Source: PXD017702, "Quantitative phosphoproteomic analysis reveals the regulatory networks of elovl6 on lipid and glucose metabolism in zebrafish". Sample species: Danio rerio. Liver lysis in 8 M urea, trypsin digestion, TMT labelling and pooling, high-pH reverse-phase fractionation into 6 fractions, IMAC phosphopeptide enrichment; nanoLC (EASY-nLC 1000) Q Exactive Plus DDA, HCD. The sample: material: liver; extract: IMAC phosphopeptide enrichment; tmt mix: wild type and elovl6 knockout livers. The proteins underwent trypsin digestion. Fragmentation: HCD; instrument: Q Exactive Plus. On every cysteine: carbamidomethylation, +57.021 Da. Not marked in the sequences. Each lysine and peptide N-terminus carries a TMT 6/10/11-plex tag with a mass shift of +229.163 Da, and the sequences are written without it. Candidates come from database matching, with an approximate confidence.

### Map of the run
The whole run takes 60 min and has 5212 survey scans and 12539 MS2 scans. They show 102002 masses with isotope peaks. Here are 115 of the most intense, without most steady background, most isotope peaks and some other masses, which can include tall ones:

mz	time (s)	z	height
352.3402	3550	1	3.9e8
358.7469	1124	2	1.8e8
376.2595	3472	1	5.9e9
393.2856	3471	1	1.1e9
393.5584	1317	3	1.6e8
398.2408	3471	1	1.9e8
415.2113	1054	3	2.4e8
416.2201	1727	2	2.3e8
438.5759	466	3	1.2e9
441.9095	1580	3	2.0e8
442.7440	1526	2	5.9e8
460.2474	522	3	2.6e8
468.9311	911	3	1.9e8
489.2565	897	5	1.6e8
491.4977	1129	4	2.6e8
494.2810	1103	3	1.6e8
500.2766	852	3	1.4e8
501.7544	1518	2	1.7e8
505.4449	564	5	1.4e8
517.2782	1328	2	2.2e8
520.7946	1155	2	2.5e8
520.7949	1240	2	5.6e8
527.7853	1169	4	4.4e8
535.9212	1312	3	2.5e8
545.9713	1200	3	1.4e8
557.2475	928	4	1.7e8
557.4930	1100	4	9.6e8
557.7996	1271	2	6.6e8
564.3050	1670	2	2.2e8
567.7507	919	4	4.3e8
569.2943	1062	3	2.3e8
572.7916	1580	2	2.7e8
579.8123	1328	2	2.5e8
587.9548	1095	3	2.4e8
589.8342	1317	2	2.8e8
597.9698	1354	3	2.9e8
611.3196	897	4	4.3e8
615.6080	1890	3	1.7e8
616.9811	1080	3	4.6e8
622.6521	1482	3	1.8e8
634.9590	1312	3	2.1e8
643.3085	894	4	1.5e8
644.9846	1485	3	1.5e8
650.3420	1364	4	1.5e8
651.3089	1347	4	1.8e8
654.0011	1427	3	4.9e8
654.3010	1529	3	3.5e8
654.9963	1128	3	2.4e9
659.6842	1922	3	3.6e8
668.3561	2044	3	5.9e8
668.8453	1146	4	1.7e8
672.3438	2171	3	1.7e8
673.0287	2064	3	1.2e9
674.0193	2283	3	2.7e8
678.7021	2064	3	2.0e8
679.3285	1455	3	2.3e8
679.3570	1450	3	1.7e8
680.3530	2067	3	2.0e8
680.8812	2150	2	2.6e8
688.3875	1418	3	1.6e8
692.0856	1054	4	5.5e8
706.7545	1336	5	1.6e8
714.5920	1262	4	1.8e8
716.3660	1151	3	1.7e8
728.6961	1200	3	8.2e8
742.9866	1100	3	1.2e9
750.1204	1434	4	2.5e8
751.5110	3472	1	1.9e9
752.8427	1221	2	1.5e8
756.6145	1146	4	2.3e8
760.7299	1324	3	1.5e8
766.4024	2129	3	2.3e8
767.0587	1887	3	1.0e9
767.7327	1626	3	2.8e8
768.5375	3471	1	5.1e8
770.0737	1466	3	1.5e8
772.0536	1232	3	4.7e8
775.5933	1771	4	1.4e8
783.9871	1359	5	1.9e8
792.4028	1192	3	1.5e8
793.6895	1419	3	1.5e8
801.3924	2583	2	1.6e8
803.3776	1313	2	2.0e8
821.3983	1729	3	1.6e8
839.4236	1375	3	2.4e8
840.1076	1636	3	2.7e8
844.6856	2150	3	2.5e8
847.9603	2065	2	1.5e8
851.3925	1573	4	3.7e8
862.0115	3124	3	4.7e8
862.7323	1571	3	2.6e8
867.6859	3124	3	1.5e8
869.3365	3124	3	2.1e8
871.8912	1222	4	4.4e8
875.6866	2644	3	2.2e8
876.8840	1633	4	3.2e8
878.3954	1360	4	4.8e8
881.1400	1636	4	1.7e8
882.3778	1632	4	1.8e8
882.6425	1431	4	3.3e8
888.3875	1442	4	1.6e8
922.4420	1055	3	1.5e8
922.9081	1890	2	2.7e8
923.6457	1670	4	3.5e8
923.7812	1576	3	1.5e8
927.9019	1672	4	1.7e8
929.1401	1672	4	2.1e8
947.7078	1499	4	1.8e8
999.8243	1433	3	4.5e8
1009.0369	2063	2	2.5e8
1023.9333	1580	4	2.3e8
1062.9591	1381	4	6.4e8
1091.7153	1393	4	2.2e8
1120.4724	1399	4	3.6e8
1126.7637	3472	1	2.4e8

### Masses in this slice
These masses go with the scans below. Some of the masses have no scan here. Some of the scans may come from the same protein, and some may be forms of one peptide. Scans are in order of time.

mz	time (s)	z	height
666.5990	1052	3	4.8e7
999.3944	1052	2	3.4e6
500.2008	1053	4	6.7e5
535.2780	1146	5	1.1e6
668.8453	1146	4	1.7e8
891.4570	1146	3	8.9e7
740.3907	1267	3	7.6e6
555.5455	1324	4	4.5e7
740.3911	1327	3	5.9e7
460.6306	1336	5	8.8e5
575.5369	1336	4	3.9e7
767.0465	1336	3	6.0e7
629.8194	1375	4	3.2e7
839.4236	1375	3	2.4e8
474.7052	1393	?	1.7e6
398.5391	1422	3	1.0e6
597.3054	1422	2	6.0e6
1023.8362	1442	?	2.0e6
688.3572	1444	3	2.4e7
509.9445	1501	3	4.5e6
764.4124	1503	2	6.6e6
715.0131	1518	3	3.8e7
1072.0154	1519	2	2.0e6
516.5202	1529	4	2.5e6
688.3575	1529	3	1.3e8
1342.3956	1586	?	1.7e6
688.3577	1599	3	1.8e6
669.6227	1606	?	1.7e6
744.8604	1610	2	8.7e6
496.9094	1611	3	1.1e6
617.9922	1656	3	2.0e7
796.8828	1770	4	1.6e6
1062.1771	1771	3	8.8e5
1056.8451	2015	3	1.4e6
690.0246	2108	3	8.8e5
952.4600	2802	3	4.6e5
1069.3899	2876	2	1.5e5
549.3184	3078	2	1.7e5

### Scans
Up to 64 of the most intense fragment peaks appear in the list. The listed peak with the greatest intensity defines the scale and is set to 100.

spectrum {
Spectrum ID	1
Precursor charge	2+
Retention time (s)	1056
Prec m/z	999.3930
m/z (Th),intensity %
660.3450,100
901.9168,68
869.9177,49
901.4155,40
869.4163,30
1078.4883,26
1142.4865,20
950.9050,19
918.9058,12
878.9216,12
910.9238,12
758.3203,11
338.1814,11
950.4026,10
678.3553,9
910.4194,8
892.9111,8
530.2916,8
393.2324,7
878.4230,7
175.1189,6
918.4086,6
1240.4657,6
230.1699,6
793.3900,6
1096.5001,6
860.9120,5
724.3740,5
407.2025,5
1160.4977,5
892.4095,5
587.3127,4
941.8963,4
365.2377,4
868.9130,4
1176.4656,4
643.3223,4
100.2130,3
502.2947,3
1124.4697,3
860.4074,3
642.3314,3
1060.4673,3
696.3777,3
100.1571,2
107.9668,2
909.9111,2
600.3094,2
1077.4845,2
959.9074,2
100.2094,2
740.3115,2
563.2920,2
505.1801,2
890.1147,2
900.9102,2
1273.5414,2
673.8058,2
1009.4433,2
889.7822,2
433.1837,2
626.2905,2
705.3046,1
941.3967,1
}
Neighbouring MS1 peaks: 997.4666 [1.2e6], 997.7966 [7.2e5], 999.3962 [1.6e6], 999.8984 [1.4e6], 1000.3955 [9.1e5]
Candidates:
* YHGHS[Phospho]M[Oxidation]SDPGVS[Phospho]YR (very likely)
Marked peaks:
y1 175.1189
y2 338.1814
y3 505.1801
y6 758.3203
b1 393.2324
b2 530.2916
b3 587.3127
b4 724.3740
b8 1240.4657
y3-98 407.2025
y5-98 563.2920
y6-98 660.3450
y6-18 740.3115
y9-98 1009.4433
b5-98 793.3900
b8-98 1142.4865
b8-64 1176.4656
a1 365.2377
a2 502.2947
a4 696.3777
prec-98(2+) 950.4026
intact tag 230.1699
prec-98(2+) M+1 950.9050

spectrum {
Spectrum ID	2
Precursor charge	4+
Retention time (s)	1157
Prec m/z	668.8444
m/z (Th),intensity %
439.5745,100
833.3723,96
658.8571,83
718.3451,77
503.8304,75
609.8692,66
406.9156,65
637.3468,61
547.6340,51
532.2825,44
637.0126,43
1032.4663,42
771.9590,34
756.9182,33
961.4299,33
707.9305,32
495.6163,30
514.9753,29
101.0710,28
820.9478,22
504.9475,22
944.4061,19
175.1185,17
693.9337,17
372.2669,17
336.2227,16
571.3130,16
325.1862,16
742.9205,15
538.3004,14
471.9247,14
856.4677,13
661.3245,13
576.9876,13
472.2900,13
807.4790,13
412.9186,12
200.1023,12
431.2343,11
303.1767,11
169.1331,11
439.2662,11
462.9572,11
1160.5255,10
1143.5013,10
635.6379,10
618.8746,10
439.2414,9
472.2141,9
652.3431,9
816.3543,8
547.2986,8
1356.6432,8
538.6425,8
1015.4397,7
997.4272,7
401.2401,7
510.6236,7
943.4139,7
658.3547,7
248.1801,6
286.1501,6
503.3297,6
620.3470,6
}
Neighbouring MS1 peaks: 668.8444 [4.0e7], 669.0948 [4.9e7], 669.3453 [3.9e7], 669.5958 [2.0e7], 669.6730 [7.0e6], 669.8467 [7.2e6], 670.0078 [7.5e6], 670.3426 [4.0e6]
Candidates:
* RKPPS[Phospho]PDPVQAQDGETQQR (near certain)
Marked peaks:
y1 175.1185
y2 303.1767
y3 431.2343
y4 532.2825
y5 661.3245
y6 718.3451
y7 833.3723
y8 961.4299
y9 1032.4663
y10 1160.5255
y12 1356.6432
b2(2+) 372.2669
b7(2+) 658.8571
b7(3+) 439.5745
b8(3+) 471.9247
b9(2+) 756.9182
b9(3+) 504.9475
b10(2+) 820.9478
b10(3+) 547.6340
b11(2+) 856.4677
b11(3+) 571.3130
b13(3+) 652.3431
y2-17 286.1501
y8-18 943.4139
y8-17 944.4061
y8-18(2+) 472.2141
y9-17 1015.4397
y10-17 1143.5013
b5-98(2+) 503.8304
b7-98(2+) 609.8692
b9-98(2+) 707.9305
b10-98(2+) 771.9590
b11-98(2+) 807.4790
internal QA 200.1023
internal PVQ 325.1862
immonium Q 101.0710

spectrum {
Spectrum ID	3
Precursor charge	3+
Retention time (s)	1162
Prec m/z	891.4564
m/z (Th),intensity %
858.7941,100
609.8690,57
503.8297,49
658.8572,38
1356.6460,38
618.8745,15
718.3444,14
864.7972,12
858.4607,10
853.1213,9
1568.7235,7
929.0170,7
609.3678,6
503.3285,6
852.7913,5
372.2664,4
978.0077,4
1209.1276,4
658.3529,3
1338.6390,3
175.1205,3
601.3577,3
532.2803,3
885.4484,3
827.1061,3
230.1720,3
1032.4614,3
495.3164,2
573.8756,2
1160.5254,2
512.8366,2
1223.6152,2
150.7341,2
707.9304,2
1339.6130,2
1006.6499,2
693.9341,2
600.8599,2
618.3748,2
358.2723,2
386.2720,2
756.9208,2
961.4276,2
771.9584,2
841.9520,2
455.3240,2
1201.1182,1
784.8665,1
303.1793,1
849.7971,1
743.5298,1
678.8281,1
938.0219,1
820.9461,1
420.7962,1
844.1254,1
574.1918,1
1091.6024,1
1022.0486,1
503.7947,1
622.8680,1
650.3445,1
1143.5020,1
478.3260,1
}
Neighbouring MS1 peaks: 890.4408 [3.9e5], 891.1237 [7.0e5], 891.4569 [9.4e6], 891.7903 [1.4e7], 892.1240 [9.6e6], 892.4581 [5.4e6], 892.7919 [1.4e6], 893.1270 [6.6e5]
The same neutral mass as scan 2, at another charge and at about the same time. Recurring here: that scan's y1, y2, y4, y6, y8, y9, y10 and y12.
Candidates:
* RKPPS[Phospho]PDPVQAQDGETQQR (near certain)
Marked peaks:
y1 175.1205
y2 303.1793
y4 532.2803
y6 718.3444
y8 961.4276
y9 1032.4614
y10 1160.5254
y12 1356.6460
y12(2+) 678.8281
y14 1568.7235
y14(2+) 784.8665
b1 386.2720
b2 743.5298
b2(2+) 372.2664
b3(2+) 420.7962
b7(2+) 658.8572
b9(2+) 756.9208
b10(2+) 820.9461
b13(2+) 978.0077
y10-17 1143.5020
y12-18 1338.6390
y12-17 1339.6130
b5-98 1006.6499
b5-98(2+) 503.8297
b7-98(2+) 609.8690
b7-17(2+) 650.3445
b9-98(2+) 707.9304
b10-98(2+) 771.9584
b13-98(2+) 929.0170
b15-98(2+) 1022.0486
a1 358.2723
prec-98(3+) 858.7941
prec-18(3+) 885.4484
internal PPS[Phospho]PD 574.1918

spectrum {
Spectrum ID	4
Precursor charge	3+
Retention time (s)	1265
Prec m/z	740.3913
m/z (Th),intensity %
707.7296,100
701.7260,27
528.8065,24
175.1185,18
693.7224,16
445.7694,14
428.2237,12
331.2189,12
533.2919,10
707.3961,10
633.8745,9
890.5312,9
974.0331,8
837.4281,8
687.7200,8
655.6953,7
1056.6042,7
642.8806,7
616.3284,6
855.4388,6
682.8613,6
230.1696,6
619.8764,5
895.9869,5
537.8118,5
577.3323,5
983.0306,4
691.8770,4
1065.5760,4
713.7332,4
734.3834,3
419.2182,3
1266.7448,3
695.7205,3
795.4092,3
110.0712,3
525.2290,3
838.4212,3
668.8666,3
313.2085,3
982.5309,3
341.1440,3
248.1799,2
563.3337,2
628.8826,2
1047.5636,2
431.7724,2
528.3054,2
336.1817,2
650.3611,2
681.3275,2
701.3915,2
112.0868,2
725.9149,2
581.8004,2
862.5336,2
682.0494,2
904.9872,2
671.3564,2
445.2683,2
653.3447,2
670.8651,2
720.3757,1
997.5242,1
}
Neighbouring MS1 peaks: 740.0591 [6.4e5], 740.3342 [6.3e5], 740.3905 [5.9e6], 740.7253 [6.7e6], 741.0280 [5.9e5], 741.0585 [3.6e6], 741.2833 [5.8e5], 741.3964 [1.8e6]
Candidates:
* SSKEPS[Phospho]PIPSPGADRR (very likely)
Marked peaks:
y1 175.1185
y2 331.2189
y6 671.3564
y6(2+) 336.1817
y8 855.4388
y8(2+) 428.2237
y10 1065.5760
y10(2+) 533.2919
b4 890.5312
b4(2+) 445.7694
b8(2+) 682.8613
y2-18 313.2085
y6-18 653.3447
y8-18 837.4281
y8-17 838.4212
y8-18(2+) 419.2182
y10-18 1047.5636
y12-98(2+) 616.3284
b6-98 1056.6042
b6-98(2+) 528.8065
b7-98(2+) 577.3323
b8-98 1266.7448
b8-98(2+) 633.8745
b10-98(2+) 725.9149
b14-98(2+) 895.9869
b15-98(2+) 974.0331
a4 862.5336
prec-98(3+) 707.7296
prec-18(3+) 734.3834
internal PGAD 341.1440
internal PSPGAD 525.2290
immonium R-17 112.0868
intact tag 230.1696

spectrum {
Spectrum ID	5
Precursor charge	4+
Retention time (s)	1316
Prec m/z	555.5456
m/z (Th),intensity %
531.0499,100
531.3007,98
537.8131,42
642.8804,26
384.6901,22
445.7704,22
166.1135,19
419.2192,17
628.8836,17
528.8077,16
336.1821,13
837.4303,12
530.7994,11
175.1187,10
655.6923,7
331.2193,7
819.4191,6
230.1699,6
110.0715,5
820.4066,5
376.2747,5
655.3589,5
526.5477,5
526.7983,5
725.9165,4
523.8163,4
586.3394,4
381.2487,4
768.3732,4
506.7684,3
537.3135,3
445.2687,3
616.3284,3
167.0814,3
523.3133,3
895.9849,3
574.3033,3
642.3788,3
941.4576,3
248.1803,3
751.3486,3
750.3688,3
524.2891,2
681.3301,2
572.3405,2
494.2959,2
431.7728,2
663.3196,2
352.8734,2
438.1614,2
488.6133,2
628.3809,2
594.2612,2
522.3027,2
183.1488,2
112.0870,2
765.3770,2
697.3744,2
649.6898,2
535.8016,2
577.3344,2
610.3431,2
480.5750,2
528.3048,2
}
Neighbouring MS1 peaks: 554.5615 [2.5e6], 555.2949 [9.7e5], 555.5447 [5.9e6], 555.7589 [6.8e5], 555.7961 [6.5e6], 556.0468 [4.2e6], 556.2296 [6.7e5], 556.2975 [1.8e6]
The same neutral mass as scan 4, in a different charge state. A modification may sit on another residue here, which would move the fragments between the two sites. The peaks in common include that scan's b4(2+), y1, y2 and y6(2+).
Candidates:
* SSKEPSPIPS[Phospho]PGADRR (near certain)
Marked peaks:
y1 175.1187
y2 331.2193
y2(2+) 166.1135
y5 574.3033
y6(2+) 336.1821
b3(2+) 381.2487
b4(2+) 445.7704
b5(2+) 494.2959
b6(2+) 537.8131
b7(2+) 586.3394
b8(2+) 642.8804
y8-98 837.4303
y8-98(2+) 419.2192
y10-98(2+) 524.2891
y12-98(2+) 616.3284
b6-18(2+) 528.8077
b7-18(2+) 577.3344
b10-98(2+) 725.9165
b14-98(2+) 895.9849
prec-98(4+) 531.0499
immonium R-17 112.0870
intact tag 230.1699
prec-98(4+) M+1 531.3007

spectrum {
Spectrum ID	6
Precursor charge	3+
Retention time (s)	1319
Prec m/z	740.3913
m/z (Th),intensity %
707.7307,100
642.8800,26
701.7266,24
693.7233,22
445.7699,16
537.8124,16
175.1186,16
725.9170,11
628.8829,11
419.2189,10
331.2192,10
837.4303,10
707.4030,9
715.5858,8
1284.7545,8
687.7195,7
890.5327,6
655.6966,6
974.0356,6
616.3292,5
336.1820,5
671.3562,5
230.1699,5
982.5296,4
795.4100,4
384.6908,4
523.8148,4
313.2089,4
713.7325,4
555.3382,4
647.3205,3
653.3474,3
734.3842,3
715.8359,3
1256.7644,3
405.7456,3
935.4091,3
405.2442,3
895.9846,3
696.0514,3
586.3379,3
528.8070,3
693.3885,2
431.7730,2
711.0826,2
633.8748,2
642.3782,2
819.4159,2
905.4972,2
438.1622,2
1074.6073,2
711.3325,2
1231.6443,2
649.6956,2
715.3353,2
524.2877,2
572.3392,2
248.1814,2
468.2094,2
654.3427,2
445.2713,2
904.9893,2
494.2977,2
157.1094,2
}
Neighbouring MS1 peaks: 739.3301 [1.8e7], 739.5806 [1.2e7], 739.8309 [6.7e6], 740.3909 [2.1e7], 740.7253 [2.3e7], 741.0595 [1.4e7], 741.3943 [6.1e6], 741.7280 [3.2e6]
The same precursor as scan 4. A modification may sit on another residue here, which would move the fragments between the two sites. The peaks in common include that scan's b4, b4(2+), y1, y2, y6 and y6(2+).
Candidates:
* SSKEPSPIPS[Phospho]PGADRR (near certain)
Marked peaks:
y1 175.1186
y2 331.2192
y6 671.3562
y6(2+) 336.1820
y8 935.4091
y8(2+) 468.2094
b4 890.5327
b4(2+) 445.7699
b5(2+) 494.2977
b6 1074.6073
b6(2+) 537.8124
b7(2+) 586.3379
b8 1284.7545
b8(2+) 642.8800
y1-18 157.1094
y2-18 313.2089
y6-18 653.3474
y8-98 837.4303
y8-98(2+) 419.2189
y10-98(2+) 524.2877
y12-98 1231.6443
y12-98(2+) 616.3292
b6-18(2+) 528.8070
b8-18(2+) 633.8748
b10-98(2+) 725.9170
b14-98(2+) 895.9846
b15-98(2+) 974.0356
a8 1256.7644
prec-98(3+) 707.7307
prec-18(3+) 734.3842
intact tag 230.1699

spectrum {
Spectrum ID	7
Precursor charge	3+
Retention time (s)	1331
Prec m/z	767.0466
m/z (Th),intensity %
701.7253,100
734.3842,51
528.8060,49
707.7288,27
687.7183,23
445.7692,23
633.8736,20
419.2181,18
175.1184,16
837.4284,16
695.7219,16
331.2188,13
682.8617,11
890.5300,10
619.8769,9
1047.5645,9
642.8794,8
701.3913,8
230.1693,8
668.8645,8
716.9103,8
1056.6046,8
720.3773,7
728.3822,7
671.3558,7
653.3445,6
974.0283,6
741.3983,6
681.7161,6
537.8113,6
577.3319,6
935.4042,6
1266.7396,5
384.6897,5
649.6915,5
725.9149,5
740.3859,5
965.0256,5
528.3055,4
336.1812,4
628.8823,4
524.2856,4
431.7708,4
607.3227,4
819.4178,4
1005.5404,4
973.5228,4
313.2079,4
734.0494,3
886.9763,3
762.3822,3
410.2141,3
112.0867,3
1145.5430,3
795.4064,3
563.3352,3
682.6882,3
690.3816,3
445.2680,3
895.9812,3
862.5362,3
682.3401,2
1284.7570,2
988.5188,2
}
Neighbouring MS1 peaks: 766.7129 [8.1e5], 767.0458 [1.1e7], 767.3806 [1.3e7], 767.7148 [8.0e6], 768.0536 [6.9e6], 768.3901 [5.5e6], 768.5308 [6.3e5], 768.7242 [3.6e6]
Relative to scan 5, the neutral mass is about 79.96 Da heavier. Shared peaks include that scan's b4(2+), y1, y2 and y6(2+). Shifted by that mass, divided by the ion's charge: scan 5's b8(2+) to 682.8617.
Candidates:
* SSKEPS[Phospho]PIPS[Phospho]PGADRR (near certain)
Marked peaks:
y1 175.1184
y2 331.2188
y6 671.3558
y6(2+) 336.1812
y8 935.4042
y10 1145.5430
b4 890.5300
b4(2+) 445.7692
b8(2+) 682.8617
y2-18 313.2079
y6-18 653.3445
y8-98 837.4284
y8-98(2+) 419.2181
y10-98 1047.5645
y10-98(2+) 524.2856
b6-98 1056.6046
b6-98(2+) 528.8060
b7-98(2+) 577.3319
b8-98 1266.7396
b8-98(2+) 633.8736
a4 862.5362
prec-98(3+) 734.3842
immonium R-17 112.0867
intact tag 230.1693

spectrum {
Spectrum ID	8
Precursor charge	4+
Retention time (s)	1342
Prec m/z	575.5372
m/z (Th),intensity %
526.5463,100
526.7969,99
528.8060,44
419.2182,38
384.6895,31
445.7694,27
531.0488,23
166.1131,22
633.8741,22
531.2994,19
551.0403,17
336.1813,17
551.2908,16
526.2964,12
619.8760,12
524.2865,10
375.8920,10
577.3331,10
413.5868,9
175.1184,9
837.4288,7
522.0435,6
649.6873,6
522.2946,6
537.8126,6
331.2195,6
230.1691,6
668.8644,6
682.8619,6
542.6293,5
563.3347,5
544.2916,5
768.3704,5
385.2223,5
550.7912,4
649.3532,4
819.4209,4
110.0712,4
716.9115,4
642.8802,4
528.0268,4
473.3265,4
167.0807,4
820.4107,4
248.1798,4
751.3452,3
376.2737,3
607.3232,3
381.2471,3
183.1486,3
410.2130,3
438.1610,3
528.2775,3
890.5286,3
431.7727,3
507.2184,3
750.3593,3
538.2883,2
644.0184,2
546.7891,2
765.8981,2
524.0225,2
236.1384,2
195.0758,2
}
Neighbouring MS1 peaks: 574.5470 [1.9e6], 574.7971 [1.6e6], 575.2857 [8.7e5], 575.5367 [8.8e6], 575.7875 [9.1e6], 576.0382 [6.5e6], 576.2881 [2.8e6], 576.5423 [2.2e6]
The same neutral mass as scan 7, at another charge and at about the same time. Recurring here: scan 7's b4, b4(2+), b8(2+), y1, y2 and y6(2+).
Candidates:
* SSKEPS[Phospho]PIPS[Phospho]PGADRR (near certain)
Marked peaks:
y1 175.1184
y2 331.2195
y2(2+) 166.1131
y6(2+) 336.1813
b3(2+) 381.2471
b4 890.5286
b4(2+) 445.7694
b8(2+) 682.8619
y8-98 837.4288
y8-98(2+) 419.2182
y10-98(2+) 524.2865
b6-98(2+) 528.8060
b7-98(2+) 577.3331
b8-98(2+) 633.8741
b10-98(2+) 765.8981
prec-98(4+) 551.0403
intact tag 230.1691
prec-98(4+) M+1 551.2908

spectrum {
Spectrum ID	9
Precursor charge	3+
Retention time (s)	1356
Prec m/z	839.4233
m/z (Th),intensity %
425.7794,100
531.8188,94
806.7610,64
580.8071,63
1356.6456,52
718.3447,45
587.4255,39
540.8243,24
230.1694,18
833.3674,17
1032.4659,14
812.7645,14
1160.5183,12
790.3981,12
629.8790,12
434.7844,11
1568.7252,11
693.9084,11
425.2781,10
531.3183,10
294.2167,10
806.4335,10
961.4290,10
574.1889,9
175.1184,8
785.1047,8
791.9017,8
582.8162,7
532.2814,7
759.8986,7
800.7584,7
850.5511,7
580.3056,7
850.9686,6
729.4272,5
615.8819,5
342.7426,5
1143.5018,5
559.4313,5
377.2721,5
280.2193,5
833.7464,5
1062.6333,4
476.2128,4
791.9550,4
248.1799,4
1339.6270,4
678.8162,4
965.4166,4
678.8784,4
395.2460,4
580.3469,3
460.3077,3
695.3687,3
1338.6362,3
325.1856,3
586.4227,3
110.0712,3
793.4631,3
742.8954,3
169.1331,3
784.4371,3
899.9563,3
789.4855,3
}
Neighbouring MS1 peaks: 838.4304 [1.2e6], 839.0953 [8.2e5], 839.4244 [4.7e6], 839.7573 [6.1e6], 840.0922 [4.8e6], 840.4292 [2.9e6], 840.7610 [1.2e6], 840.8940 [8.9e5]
Compared with scan 3, the neutral mass is about 156.10 Da lighter. The peaks in common include scan 3's y1, y4, y6, y8, y9, y10, y12 and y14. Moved by the same mass, divided by the ion's charge: scan 3's b2 to 587.4255 (b1 here), b2(2+) to 294.2167 (b1(2+) here), b3(2+) to 342.7426 (b2(2+) here), b7(2+) to 580.8071 (b6(2+) here), b10(2+) to 742.8954 (b9(2+) here).
Candidates:
* KPPS[Phospho]PDPVQAQDGETQQR (near certain)
Marked peaks:
y1 175.1184
y4 532.2814
y6 718.3447
y7 833.3674
y8 961.4290
y9 1032.4659
y10 1160.5183
y12 1356.6456
y14 1568.7252
y17(2+) 965.4166
b1 587.4255
b1(2+) 294.2167
b2(2+) 342.7426
b6(2+) 580.8071
b9(2+) 742.8954
b12(2+) 899.9563
y10-17 1143.5018
y12-18 1338.6362
y12-17 1339.6270
b4-98 850.5511
b4-98(2+) 425.7794
b6-98 1062.6333
b6-98(2+) 531.8188
b7-98(2+) 580.3469
b8-98(2+) 629.8790
b9-98(2+) 693.9084
b10-98(2+) 729.4272
b11-98(2+) 793.4631
b12-98(2+) 850.9686
a1 559.4313
prec-98(3+) 806.7610
prec-17(3+) 833.7464
internal PVQ 325.1856
internal PPS[Phospho]PD 574.1889
intact tag 230.1694

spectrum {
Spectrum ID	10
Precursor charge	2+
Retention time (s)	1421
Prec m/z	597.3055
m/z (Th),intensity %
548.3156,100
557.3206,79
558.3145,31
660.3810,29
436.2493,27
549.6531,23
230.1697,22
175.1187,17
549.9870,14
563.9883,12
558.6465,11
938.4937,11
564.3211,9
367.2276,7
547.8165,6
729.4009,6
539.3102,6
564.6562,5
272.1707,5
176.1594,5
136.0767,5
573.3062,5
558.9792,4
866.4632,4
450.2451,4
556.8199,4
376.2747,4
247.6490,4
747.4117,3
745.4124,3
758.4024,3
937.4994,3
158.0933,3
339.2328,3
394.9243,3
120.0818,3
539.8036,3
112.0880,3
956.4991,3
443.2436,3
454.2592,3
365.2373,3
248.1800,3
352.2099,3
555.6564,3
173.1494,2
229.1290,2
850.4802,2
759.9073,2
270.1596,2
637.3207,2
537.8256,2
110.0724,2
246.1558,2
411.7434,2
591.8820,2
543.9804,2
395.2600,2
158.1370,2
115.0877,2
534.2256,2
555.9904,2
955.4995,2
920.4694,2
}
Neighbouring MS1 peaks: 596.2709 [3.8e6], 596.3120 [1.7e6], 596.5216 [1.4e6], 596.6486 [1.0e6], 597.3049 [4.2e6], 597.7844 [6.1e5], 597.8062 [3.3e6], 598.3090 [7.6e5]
Candidates:
* HS[Phospho]PLGFAR (near certain)
Marked peaks:
y1 175.1187
y2 246.1558
y4 450.2451
y6 660.3810
b1 367.2276
b2 534.2256
y1-17 158.0933
y2-17 229.1290
y7-98 729.4009
b2-98 436.2493
b5-98(2+) 352.2099
b6-98 850.4802
a1 339.2328
prec-98(2+) 548.3156
immonium H 110.0724
immonium R-17 112.0880
immonium F 120.0818
intact tag 230.1697

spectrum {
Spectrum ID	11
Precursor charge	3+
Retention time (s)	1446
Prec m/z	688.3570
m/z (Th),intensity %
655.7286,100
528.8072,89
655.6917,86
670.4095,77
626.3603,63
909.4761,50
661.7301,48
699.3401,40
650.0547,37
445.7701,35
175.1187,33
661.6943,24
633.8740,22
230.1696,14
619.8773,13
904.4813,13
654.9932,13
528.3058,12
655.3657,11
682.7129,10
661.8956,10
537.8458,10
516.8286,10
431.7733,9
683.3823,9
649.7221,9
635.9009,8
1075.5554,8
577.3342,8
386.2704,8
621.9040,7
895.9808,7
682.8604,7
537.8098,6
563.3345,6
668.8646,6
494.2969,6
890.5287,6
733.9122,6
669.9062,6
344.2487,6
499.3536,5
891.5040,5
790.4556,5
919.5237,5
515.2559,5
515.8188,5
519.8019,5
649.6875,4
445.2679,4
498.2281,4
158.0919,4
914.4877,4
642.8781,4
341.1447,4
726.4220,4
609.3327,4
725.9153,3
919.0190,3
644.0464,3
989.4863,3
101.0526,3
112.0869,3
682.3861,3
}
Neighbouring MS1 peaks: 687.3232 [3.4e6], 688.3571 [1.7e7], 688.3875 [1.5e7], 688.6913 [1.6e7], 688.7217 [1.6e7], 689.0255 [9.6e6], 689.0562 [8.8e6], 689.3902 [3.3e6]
Against scan 4, this peptide measures about 156.10 Da lighter. Shared peaks include scan 4's b4, b4(2+), b8(2+) and y1. Shifted by that mass: scan 4's y6 to 515.2559 (y5 here), y8 to 699.3401 (y7 here), y10 to 909.4761 (y9 here).
Candidates:
* SSKEPS[Phospho]PIPSPGADR (near certain)
Marked peaks:
y1 175.1187
y5 515.2559
y7 699.3401
y9 909.4761
b4 890.5287
b4(2+) 445.7701
b5(2+) 494.2969
b8(2+) 682.8604
y1-17 158.0919
y5-17 498.2281
y11-98 1075.5554
b6-98(2+) 528.8072
b7-98(2+) 577.3342
b8-98(2+) 633.8740
b10-98(2+) 725.9153
b14-98(2+) 895.9808
prec-98(3+) 655.6917
internal PGAD 341.1447
immonium R-17 112.0869
intact tag 230.1696
b10-98(2+) M+1 726.4220

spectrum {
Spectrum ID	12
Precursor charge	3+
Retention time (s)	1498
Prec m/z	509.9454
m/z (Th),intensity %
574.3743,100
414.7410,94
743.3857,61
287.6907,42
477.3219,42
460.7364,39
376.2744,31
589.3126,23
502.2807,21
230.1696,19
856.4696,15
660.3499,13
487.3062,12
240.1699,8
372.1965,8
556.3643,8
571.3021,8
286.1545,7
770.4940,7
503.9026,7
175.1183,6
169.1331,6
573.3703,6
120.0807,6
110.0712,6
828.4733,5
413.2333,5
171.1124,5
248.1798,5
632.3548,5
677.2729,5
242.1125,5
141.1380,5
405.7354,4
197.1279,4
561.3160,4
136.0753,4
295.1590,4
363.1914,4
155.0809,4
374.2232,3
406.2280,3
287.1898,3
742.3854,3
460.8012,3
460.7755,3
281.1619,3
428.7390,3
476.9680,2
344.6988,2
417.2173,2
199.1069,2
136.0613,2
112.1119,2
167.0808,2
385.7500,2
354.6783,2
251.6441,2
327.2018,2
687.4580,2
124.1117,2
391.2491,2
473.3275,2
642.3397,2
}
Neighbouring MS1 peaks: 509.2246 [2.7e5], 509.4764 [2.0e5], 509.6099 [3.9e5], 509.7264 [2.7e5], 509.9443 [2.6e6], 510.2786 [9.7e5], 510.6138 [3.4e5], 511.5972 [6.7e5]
Candidates:
* GSQSAT[Phospho]LPTK (near certain)
Marked peaks:
y1 376.2744
y2 477.3219
y3 574.3743
y3(2+) 287.6907
y4 687.4580
b1 287.1898
b2 374.2232
b3 502.2807
b4 589.3126
b5 660.3499
y3-18 556.3643
y5-98 770.4940
y5-98(2+) 385.7500
b4-18 571.3021
b5-18 642.3397
b6-98 743.3857
b7-98 856.4696
a4 561.3160
a5 632.3548
internal PT-28 171.1124
internal PT 199.1069
intact tag 230.1696

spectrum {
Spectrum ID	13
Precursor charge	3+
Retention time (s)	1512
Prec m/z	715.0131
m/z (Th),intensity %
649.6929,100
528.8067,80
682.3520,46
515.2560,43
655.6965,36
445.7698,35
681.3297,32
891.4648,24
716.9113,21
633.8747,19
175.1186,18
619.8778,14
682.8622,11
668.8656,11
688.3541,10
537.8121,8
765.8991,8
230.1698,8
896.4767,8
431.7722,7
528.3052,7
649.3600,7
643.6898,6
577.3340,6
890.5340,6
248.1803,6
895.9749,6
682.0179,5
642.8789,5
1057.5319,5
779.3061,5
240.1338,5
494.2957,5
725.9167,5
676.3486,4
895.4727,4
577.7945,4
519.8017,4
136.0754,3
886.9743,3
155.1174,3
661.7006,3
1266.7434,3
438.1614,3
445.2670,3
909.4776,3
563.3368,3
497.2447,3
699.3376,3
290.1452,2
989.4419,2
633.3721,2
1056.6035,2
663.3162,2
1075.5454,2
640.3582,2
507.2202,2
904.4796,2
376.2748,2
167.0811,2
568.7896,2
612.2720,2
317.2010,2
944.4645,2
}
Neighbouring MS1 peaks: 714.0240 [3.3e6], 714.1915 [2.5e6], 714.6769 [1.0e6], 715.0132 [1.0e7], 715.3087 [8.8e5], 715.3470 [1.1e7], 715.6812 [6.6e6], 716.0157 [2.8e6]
Against scan 11, the neutral mass is about 79.97 Da heavier. Shared peaks include scan 11's b4, b4(2+), b5(2+), b8(2+), y1 and y5. Shifted by that mass: scan 11's y7 to 779.3061, y9 to 989.4419.
Candidates:
* SSKEPS[Phospho]PIPS[Phospho]PGADR (near certain)
Marked peaks:
y1 175.1186
y2 290.1452
y5 515.2560
y7 779.3061
y9 989.4419
b1 317.2010
b4 890.5340
b4(2+) 445.7698
b5(2+) 494.2957
b6(2+) 577.7945
b8(2+) 682.8622
y5-18 497.2447
y7-98 681.3297
y9-98 891.4648
b6-98 1056.6035
b6-98(2+) 528.8067
b6-18(2+) 568.7896
b7-98(2+) 577.3340
b8-98 1266.7434
b8-98(2+) 633.8747
b10-98(2+) 765.8991
prec-98(3+) 682.3520
intact tag 230.1698

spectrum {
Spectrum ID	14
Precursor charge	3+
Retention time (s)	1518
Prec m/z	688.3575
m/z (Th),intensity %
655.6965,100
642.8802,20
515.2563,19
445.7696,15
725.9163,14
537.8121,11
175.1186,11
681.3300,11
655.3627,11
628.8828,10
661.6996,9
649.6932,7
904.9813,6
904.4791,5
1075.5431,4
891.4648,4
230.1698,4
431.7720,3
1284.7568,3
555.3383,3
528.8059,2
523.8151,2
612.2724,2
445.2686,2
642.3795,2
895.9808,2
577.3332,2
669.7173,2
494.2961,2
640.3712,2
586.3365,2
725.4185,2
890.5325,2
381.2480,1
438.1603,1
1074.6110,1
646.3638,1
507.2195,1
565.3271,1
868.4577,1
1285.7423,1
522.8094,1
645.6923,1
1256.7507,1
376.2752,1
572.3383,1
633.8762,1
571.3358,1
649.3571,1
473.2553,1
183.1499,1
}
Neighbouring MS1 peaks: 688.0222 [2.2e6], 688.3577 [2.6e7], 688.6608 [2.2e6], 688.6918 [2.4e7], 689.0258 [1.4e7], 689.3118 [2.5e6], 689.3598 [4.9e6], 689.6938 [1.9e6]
The same precursor as scan 11. A modification may sit on another residue here, which would move the fragments between the two sites. The peaks in common include scan 11's b4, b4(2+), b5(2+), y1 and y5.
Candidates:
* SSKEPSPIPS[Phospho]PGADR (near certain)
Marked peaks:
y1 175.1186
y5 515.2563
b3(2+) 381.2480
b4 890.5325
b4(2+) 445.7696
b5(2+) 494.2961
b6 1074.6110
b6(2+) 537.8121
b7(2+) 586.3365
b8 1284.7568
b8(2+) 642.8802
y7-98 681.3300
y9-98 891.4648
y11-98 1075.5431
b6-18(2+) 528.8059
b7-18(2+) 577.3332
b8-18(2+) 633.8762
b10-98(2+) 725.9163
b14-98(2+) 895.9808
a8 1256.7507
prec-98(3+) 655.6965
intact tag 230.1698

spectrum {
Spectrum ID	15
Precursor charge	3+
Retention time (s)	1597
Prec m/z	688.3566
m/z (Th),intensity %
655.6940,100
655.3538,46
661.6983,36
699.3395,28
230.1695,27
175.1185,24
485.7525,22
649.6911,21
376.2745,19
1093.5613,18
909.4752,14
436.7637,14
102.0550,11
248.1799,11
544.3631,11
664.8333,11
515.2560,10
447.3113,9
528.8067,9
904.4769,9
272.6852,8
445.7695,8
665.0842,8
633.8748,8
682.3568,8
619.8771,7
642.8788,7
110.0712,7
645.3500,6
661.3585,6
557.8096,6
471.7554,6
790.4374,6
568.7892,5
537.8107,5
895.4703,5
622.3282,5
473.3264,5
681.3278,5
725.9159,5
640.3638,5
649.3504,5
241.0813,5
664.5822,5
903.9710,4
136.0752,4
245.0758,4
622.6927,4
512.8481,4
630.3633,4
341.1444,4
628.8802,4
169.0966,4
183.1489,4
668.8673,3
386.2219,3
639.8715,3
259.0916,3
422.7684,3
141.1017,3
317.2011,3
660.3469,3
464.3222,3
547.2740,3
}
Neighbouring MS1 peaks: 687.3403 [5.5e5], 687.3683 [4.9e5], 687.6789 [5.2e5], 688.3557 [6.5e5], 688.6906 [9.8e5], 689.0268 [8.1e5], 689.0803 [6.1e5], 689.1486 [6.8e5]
Same precursor as scan 11, but 3 min later. A modification may sit on another residue here, which would move the fragments between the two sites. The peaks in common include scan 11's y1, y5, y7 and y9.
Candidates:
* SS[Phospho]KEPSPIPSPGADR (very likely)
Marked peaks:
y1 175.1185
y5 515.2560
y7 699.3395
y9 909.4752
y11 1093.5613
y13(2+) 790.4374
b1 317.2011
b4(2+) 485.7525
y7-18 681.3278
b2-98 386.2219
b4-98(2+) 436.7637
b6-98(2+) 528.8067
b6-18(2+) 568.7892
b8-98(2+) 633.8748
b10-98(2+) 725.9159
prec-98(3+) 655.6940
prec-18(3+) 682.3568
internal PGAD 341.1444
immonium E 102.0550
intact tag 230.1695

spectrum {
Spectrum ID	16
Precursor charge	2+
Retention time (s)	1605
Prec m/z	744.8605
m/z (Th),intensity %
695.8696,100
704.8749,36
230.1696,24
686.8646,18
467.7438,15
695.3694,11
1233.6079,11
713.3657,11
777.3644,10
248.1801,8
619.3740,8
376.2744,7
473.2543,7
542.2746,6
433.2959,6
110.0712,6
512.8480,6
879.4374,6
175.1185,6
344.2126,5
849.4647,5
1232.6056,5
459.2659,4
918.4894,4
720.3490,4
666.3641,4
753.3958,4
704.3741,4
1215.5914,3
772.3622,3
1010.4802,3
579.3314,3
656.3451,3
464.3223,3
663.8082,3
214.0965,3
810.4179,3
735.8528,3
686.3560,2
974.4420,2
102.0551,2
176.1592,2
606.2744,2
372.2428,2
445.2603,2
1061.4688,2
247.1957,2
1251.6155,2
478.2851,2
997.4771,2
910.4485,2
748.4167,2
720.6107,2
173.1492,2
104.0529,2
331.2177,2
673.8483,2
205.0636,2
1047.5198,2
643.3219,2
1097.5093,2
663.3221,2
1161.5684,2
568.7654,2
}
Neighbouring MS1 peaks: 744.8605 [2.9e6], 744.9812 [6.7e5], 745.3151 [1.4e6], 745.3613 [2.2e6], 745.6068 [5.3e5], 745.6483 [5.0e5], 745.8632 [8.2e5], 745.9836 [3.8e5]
Candidates:
* NES[Phospho]TEWGK (near certain)
Marked peaks:
y1 376.2744
y2 433.2959
y3 619.3740
y4 748.4167
y5 849.4647
b1 344.2126
b2 473.2543
y6-98 918.4894
y7-98 1047.5198
b3-98 542.2746
b4-98 643.3219
b5-98 772.3622
a2 445.2603
prec-98(2+) 695.8696
prec-18(2+) 735.8528
immonium E 102.0551
intact tag 230.1696

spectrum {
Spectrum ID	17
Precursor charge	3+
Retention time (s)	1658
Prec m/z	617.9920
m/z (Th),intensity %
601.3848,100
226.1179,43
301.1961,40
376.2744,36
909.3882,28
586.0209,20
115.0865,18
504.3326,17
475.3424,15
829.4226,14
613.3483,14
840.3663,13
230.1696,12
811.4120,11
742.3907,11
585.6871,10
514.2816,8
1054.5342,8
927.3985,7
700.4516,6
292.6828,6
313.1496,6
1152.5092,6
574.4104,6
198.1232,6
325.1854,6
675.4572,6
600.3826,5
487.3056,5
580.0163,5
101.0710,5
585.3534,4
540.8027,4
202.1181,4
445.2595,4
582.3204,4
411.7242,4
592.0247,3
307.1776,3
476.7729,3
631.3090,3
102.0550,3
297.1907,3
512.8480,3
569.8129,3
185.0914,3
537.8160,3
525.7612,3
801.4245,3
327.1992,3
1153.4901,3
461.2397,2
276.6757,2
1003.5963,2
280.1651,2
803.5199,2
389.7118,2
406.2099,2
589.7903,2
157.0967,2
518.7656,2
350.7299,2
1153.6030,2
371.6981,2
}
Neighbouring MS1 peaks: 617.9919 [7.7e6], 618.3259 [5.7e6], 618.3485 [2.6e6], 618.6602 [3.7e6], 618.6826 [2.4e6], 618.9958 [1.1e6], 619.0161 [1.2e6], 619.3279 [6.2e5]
Candidates:
* TNS[Phospho]VESPQVPQK (near certain)
Marked peaks:
y1 376.2744
y2 504.3326
y3 601.3848
y3(2+) 301.1961
y4 700.4516
y4(2+) 350.7299
b2 445.2595
b5 840.3663
b6 927.3985
b8 1152.5092
y2-17 487.3056
y3-17(2+) 292.6828
b3-98 514.2816
b4-98 613.3483
b5-98 742.3907
b6-98 829.4226
b6-18 909.3882
b8-98 1054.5342
b9-98 1153.6030
internal SP-28 157.0967
internal SP 185.0914
internal PQ-28 198.1232
internal PQ 226.1179
internal SPQ 313.1496
internal PQV 325.1854
immonium Q 101.0710
immonium E 102.0550
intact tag 230.1696

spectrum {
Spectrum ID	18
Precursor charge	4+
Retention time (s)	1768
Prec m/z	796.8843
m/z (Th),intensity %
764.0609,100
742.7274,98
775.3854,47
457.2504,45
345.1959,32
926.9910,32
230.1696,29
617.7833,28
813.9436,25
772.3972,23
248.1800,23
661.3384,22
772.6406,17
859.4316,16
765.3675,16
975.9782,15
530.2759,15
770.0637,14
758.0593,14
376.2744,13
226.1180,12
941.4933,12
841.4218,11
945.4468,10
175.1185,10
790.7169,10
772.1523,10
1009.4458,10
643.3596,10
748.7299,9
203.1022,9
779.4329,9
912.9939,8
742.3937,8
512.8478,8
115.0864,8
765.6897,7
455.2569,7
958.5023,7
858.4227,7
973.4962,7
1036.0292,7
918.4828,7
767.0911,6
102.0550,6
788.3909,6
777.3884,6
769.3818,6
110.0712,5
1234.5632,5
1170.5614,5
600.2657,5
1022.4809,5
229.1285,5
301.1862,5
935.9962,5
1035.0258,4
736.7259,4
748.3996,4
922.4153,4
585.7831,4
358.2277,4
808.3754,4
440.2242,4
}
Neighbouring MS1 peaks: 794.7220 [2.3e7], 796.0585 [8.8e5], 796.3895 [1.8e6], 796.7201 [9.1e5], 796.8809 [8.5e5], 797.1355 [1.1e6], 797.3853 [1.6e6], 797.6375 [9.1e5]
Candidates:
* QGDLESVQNKS[Phospho]PEPQSNM[Oxidation]GFPANR (near certain)
Marked peaks:
y1 175.1185
y4 457.2504
y4(2+) 229.1285
y6 661.3384
y7 808.3754
y8 922.4153
y9 1009.4458
y11 1234.5632
y11(2+) 617.7833
b1 358.2277
b3 530.2759
b4 643.3596
b5 772.3972
b6 859.4316
b7 958.5023
b10(2+) 779.4329
b13(2+) 975.9782
y4-17 440.2242
y8-64 858.4227
y9-64 945.4468
y11-64 1170.5614
y11-64(2+) 585.7831
b6-18 841.4218
b11-98(2+) 813.9436
b13-98(2+) 926.9910
immonium E 102.0550
intact tag 230.1696

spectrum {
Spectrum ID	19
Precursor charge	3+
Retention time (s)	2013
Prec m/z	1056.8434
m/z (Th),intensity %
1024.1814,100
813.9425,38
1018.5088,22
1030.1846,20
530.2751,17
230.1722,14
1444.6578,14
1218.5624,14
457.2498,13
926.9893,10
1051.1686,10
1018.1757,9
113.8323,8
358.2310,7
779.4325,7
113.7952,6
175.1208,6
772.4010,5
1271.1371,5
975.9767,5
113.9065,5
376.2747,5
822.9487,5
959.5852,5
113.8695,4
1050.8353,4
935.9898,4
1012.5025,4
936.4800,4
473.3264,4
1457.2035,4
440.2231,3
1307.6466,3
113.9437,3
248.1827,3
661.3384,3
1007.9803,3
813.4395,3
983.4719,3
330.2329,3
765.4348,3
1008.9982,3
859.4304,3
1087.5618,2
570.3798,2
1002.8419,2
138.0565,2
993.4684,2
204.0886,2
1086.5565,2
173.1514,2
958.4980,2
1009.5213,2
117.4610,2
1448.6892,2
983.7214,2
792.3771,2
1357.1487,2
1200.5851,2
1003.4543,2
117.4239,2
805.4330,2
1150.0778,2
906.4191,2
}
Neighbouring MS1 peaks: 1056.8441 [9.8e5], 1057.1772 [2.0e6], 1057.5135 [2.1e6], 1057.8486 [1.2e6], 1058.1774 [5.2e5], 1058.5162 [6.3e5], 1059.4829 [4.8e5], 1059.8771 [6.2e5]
Relative to scan 18, this peptide measures about 16.00 Da lighter. Shared peaks include that scan's b5, b6, b7, b10(2+), b13(2+), y1, y4 and y6. Shifted by that mass: that scan's y7 to 792.3771, y8 to 906.4191, y11 to 1218.5624.
Candidates:
* QGDLESVQNKS[Phospho]PEPQSNMGFPANR (near certain)
Marked peaks:
y1 175.1208
y4 457.2498
y6 661.3384
y7 792.3771
y8 906.4191
y11 1218.5624
y13 1444.6578
b1 358.2310
b3 530.2751
b5 772.4010
b6 859.4304
b7 958.4980
b8 1086.5565
b10(2+) 779.4325
b13(2+) 975.9767
y4-17 440.2231
y19-98(2+) 1150.0778
y21-98(2+) 1271.1371
y23-98(2+) 1357.1487
b11-98(2+) 813.9425
b13-98(2+) 926.9893
b20-98(2+) 1307.6466
a1 330.2329
prec-98(3+) 1024.1814
prec-18(3+) 1050.8353
prec-17(3+) 1051.1686
b8 M+1 1087.5618

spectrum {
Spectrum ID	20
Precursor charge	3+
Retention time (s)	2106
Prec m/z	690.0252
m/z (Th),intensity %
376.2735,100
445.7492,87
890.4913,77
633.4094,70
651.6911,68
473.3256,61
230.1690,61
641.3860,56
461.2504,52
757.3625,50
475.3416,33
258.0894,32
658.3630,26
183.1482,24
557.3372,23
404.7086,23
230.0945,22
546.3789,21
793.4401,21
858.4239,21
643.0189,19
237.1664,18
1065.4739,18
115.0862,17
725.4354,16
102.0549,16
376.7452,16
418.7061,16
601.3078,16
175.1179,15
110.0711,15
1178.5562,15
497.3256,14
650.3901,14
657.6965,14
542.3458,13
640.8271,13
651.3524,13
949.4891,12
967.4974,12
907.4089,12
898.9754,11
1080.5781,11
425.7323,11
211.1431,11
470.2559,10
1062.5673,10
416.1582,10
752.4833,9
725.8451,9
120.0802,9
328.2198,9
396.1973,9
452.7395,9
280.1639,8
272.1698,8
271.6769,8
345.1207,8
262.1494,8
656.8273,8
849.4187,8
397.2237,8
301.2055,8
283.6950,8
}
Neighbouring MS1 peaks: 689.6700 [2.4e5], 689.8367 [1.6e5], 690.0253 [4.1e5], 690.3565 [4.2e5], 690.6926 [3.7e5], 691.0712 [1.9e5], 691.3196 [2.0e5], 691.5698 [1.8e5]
Candidates:
* QENSS[Phospho]PIIPCSAVK (toss-up)
* QENS[Phospho]SPIIPCSAVK (long shot)
Marked peaks, assuming the first:
y1 376.2735
y2 475.3416
y3 546.3789
y4 633.4094
y5 793.4401
y5(2+) 397.2237
y6 890.4913
y6(2+) 445.7492
b3 601.3078
b7 1065.4739
b8 1178.5562
b5-98 757.3625
b7-98 967.4974
b8-98 1080.5781
internal PCS 345.1207
internal PCSA 416.1582
immonium E 102.0549
intact tag 230.1690

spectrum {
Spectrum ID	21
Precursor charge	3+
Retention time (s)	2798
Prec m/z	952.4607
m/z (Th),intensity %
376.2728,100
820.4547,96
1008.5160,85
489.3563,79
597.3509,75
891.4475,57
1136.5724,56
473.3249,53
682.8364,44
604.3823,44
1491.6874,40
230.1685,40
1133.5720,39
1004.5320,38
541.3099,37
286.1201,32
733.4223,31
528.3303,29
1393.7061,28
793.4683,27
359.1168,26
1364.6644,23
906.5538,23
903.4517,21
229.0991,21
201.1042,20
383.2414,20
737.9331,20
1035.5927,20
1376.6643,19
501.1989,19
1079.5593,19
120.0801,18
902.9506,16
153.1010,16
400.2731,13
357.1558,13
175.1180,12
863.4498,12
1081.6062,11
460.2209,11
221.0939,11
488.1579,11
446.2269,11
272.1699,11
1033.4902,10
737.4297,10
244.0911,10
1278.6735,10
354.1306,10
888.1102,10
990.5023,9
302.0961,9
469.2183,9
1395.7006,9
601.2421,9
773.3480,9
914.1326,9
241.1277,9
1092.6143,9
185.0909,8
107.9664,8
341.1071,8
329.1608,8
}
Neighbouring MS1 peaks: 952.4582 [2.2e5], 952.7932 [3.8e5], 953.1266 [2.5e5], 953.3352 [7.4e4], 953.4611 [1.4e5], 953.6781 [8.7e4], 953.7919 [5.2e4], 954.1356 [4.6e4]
Candidates:
* GLQS[Phospho]PVLEGGEDPMGAGMSEDLK (near certain)
Marked peaks:
y1 376.2728
y2 489.3563
y3 604.3823
y4 733.4223
y5 820.4547
y7 1008.5160
y8 1079.5593
y9 1136.5724
y11 1364.6644
y11(2+) 682.8364
b2 400.2731
b3 528.3303
b6 891.4475
b7 1004.5320
b8 1133.5720
b11 1376.6643
b12 1491.6874
y7-18 990.5023
b4-98 597.3509
b6-98 793.4683
b7-98 906.5538
b8-98 1035.5927
b9-98 1092.6143
b11-98 1278.6735
b12-98 1393.7061
a6 863.4498
internal PM-28 201.1042
internal PM 229.0991
internal EGG 244.0911
internal PMG 286.1201
internal GED 302.0961
internal PMGA 357.1558
internal GGED 359.1168
intact tag 230.1685

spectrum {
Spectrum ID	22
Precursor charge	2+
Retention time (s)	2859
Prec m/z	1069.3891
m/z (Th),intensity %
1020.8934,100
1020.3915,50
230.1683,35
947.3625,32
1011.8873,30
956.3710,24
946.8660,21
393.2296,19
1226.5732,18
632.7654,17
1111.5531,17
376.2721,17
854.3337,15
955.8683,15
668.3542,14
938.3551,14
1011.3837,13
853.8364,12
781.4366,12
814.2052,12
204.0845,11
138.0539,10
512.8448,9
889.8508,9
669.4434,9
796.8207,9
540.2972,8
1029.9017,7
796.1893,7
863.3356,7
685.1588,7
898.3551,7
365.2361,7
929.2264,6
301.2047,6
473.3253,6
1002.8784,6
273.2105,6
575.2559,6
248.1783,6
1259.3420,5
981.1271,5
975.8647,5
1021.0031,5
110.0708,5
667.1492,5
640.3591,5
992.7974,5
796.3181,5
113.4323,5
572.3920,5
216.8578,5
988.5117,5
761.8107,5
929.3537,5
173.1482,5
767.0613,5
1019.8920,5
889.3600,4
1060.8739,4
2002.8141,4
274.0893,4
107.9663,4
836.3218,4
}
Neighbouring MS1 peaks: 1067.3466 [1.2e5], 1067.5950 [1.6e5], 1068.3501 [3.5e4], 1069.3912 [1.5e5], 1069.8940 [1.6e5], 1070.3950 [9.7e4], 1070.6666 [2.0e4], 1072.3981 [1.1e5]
Candidates: unassigned

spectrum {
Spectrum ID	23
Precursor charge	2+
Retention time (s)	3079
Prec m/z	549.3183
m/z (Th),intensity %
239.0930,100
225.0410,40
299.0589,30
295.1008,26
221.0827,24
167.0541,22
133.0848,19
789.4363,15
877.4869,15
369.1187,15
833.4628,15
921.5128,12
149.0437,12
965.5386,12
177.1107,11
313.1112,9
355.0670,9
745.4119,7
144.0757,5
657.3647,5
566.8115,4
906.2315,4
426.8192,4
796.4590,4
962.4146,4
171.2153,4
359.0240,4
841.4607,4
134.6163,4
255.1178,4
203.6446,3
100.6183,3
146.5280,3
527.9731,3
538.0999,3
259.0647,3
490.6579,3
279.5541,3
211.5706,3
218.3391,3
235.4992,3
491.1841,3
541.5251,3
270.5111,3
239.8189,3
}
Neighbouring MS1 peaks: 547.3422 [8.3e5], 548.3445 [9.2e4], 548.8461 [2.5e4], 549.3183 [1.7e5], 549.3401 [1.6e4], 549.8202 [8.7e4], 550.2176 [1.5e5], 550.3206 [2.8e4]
Candidates: no confident match

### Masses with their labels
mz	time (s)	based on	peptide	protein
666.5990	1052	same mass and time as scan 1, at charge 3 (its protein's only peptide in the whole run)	YHGHS[Phospho]M[Oxidation]SDPGVS[Phospho]YR	pdha1a (rests on one peptide)
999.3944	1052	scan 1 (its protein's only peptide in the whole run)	YHGHS[Phospho]M[Oxidation]SDPGVS[Phospho]YR	pdha1a (rests on one peptide)
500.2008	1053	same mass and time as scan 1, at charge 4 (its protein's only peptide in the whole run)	YHGHS[Phospho]M[Oxidation]SDPGVS[Phospho]YR	pdha1a (rests on one peptide)
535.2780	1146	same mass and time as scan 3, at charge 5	RKPPS[Phospho]PDPVQAQDGETQQR	sptbn1
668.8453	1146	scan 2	RKPPS[Phospho]PDPVQAQDGETQQR	sptbn1
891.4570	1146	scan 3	RKPPS[Phospho]PDPVQAQDGETQQR	sptbn1
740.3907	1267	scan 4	SSKEPS[Phospho]PIPSPGADRR	sptbn1
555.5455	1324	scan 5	SSKEPSPIPS[Phospho]PGADRR	sptbn1
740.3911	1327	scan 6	SSKEPSPIPS[Phospho]PGADRR	sptbn1
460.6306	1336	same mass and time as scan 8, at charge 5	SSKEPS[Phospho]PIPS[Phospho]PGADRR	sptbn1
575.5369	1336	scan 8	SSKEPS[Phospho]PIPS[Phospho]PGADRR	sptbn1
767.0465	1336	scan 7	SSKEPS[Phospho]PIPS[Phospho]PGADRR	sptbn1
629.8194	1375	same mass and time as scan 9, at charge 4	KPPS[Phospho]PDPVQAQDGETQQR	sptbn1
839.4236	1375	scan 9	KPPS[Phospho]PDPVQAQDGETQQR	sptbn1
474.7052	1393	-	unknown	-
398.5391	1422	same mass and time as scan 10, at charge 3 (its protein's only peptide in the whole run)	HS[Phospho]PLGFAR	fat4 (rests on one peptide)
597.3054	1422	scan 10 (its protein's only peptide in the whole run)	HS[Phospho]PLGFAR	fat4 (rests on one peptide)
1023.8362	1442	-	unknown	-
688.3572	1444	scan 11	SSKEPS[Phospho]PIPSPGADR	sptbn1
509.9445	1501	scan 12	GSQSAT[Phospho]LPTK	sptbn1
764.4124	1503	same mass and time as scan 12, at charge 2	GSQSAT[Phospho]LPTK	sptbn1
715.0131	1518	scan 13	SSKEPS[Phospho]PIPS[Phospho]PGADR	sptbn1
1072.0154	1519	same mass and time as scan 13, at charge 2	SSKEPS[Phospho]PIPS[Phospho]PGADR	sptbn1
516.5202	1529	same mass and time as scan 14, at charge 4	SSKEPSPIPS[Phospho]PGADR	sptbn1
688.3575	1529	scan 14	SSKEPSPIPS[Phospho]PGADR	sptbn1
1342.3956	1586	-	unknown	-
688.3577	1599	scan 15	SS[Phospho]KEPSPIPSPGADR	sptbn1
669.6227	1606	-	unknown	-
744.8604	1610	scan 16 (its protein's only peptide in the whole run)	NES[Phospho]TEWGK	uacaa (rests on one peptide)
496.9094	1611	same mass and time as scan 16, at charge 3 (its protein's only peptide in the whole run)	NES[Phospho]TEWGK	uacaa (rests on one peptide)
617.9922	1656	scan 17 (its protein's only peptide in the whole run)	TNS[Phospho]VESPQVPQK	rbm33a (rests on one peptide)
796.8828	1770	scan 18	QGDLESVQNKS[Phospho]PEPQSNM[Oxidation]GFPANR	helz
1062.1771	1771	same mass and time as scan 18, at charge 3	QGDLESVQNKS[Phospho]PEPQSNM[Oxidation]GFPANR	helz
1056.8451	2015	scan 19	QGDLESVQNKS[Phospho]PEPQSNMGFPANR	helz
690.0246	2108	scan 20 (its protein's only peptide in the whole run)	QENSS[Phospho]PIIPCSAVK (site uncertain)	sorbs3 (rests on one peptide)
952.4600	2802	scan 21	GLQS[Phospho]PVLEGGEDPMGAGMSEDLK	helz
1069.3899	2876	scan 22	unknown	-
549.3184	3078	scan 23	unknown	-

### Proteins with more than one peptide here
- Scans 2, 3, 4, 5, 6, 7, 8, 9, 11, 12, 13, 14 and 15: 5 peptides of Spectrin beta chain (sptbn1, A0AB13A3L2). These scans cover residues 2018-2036, 2068-2083 and 2086-2095 of its 2272 residues.
- Scans 18, 19 and 21: 2 peptides of Probable helicase with zinc finger domain (helz, Q6NYU2). These scans cover residues 1296-1319 and 1387-1409 of its 1860 residues.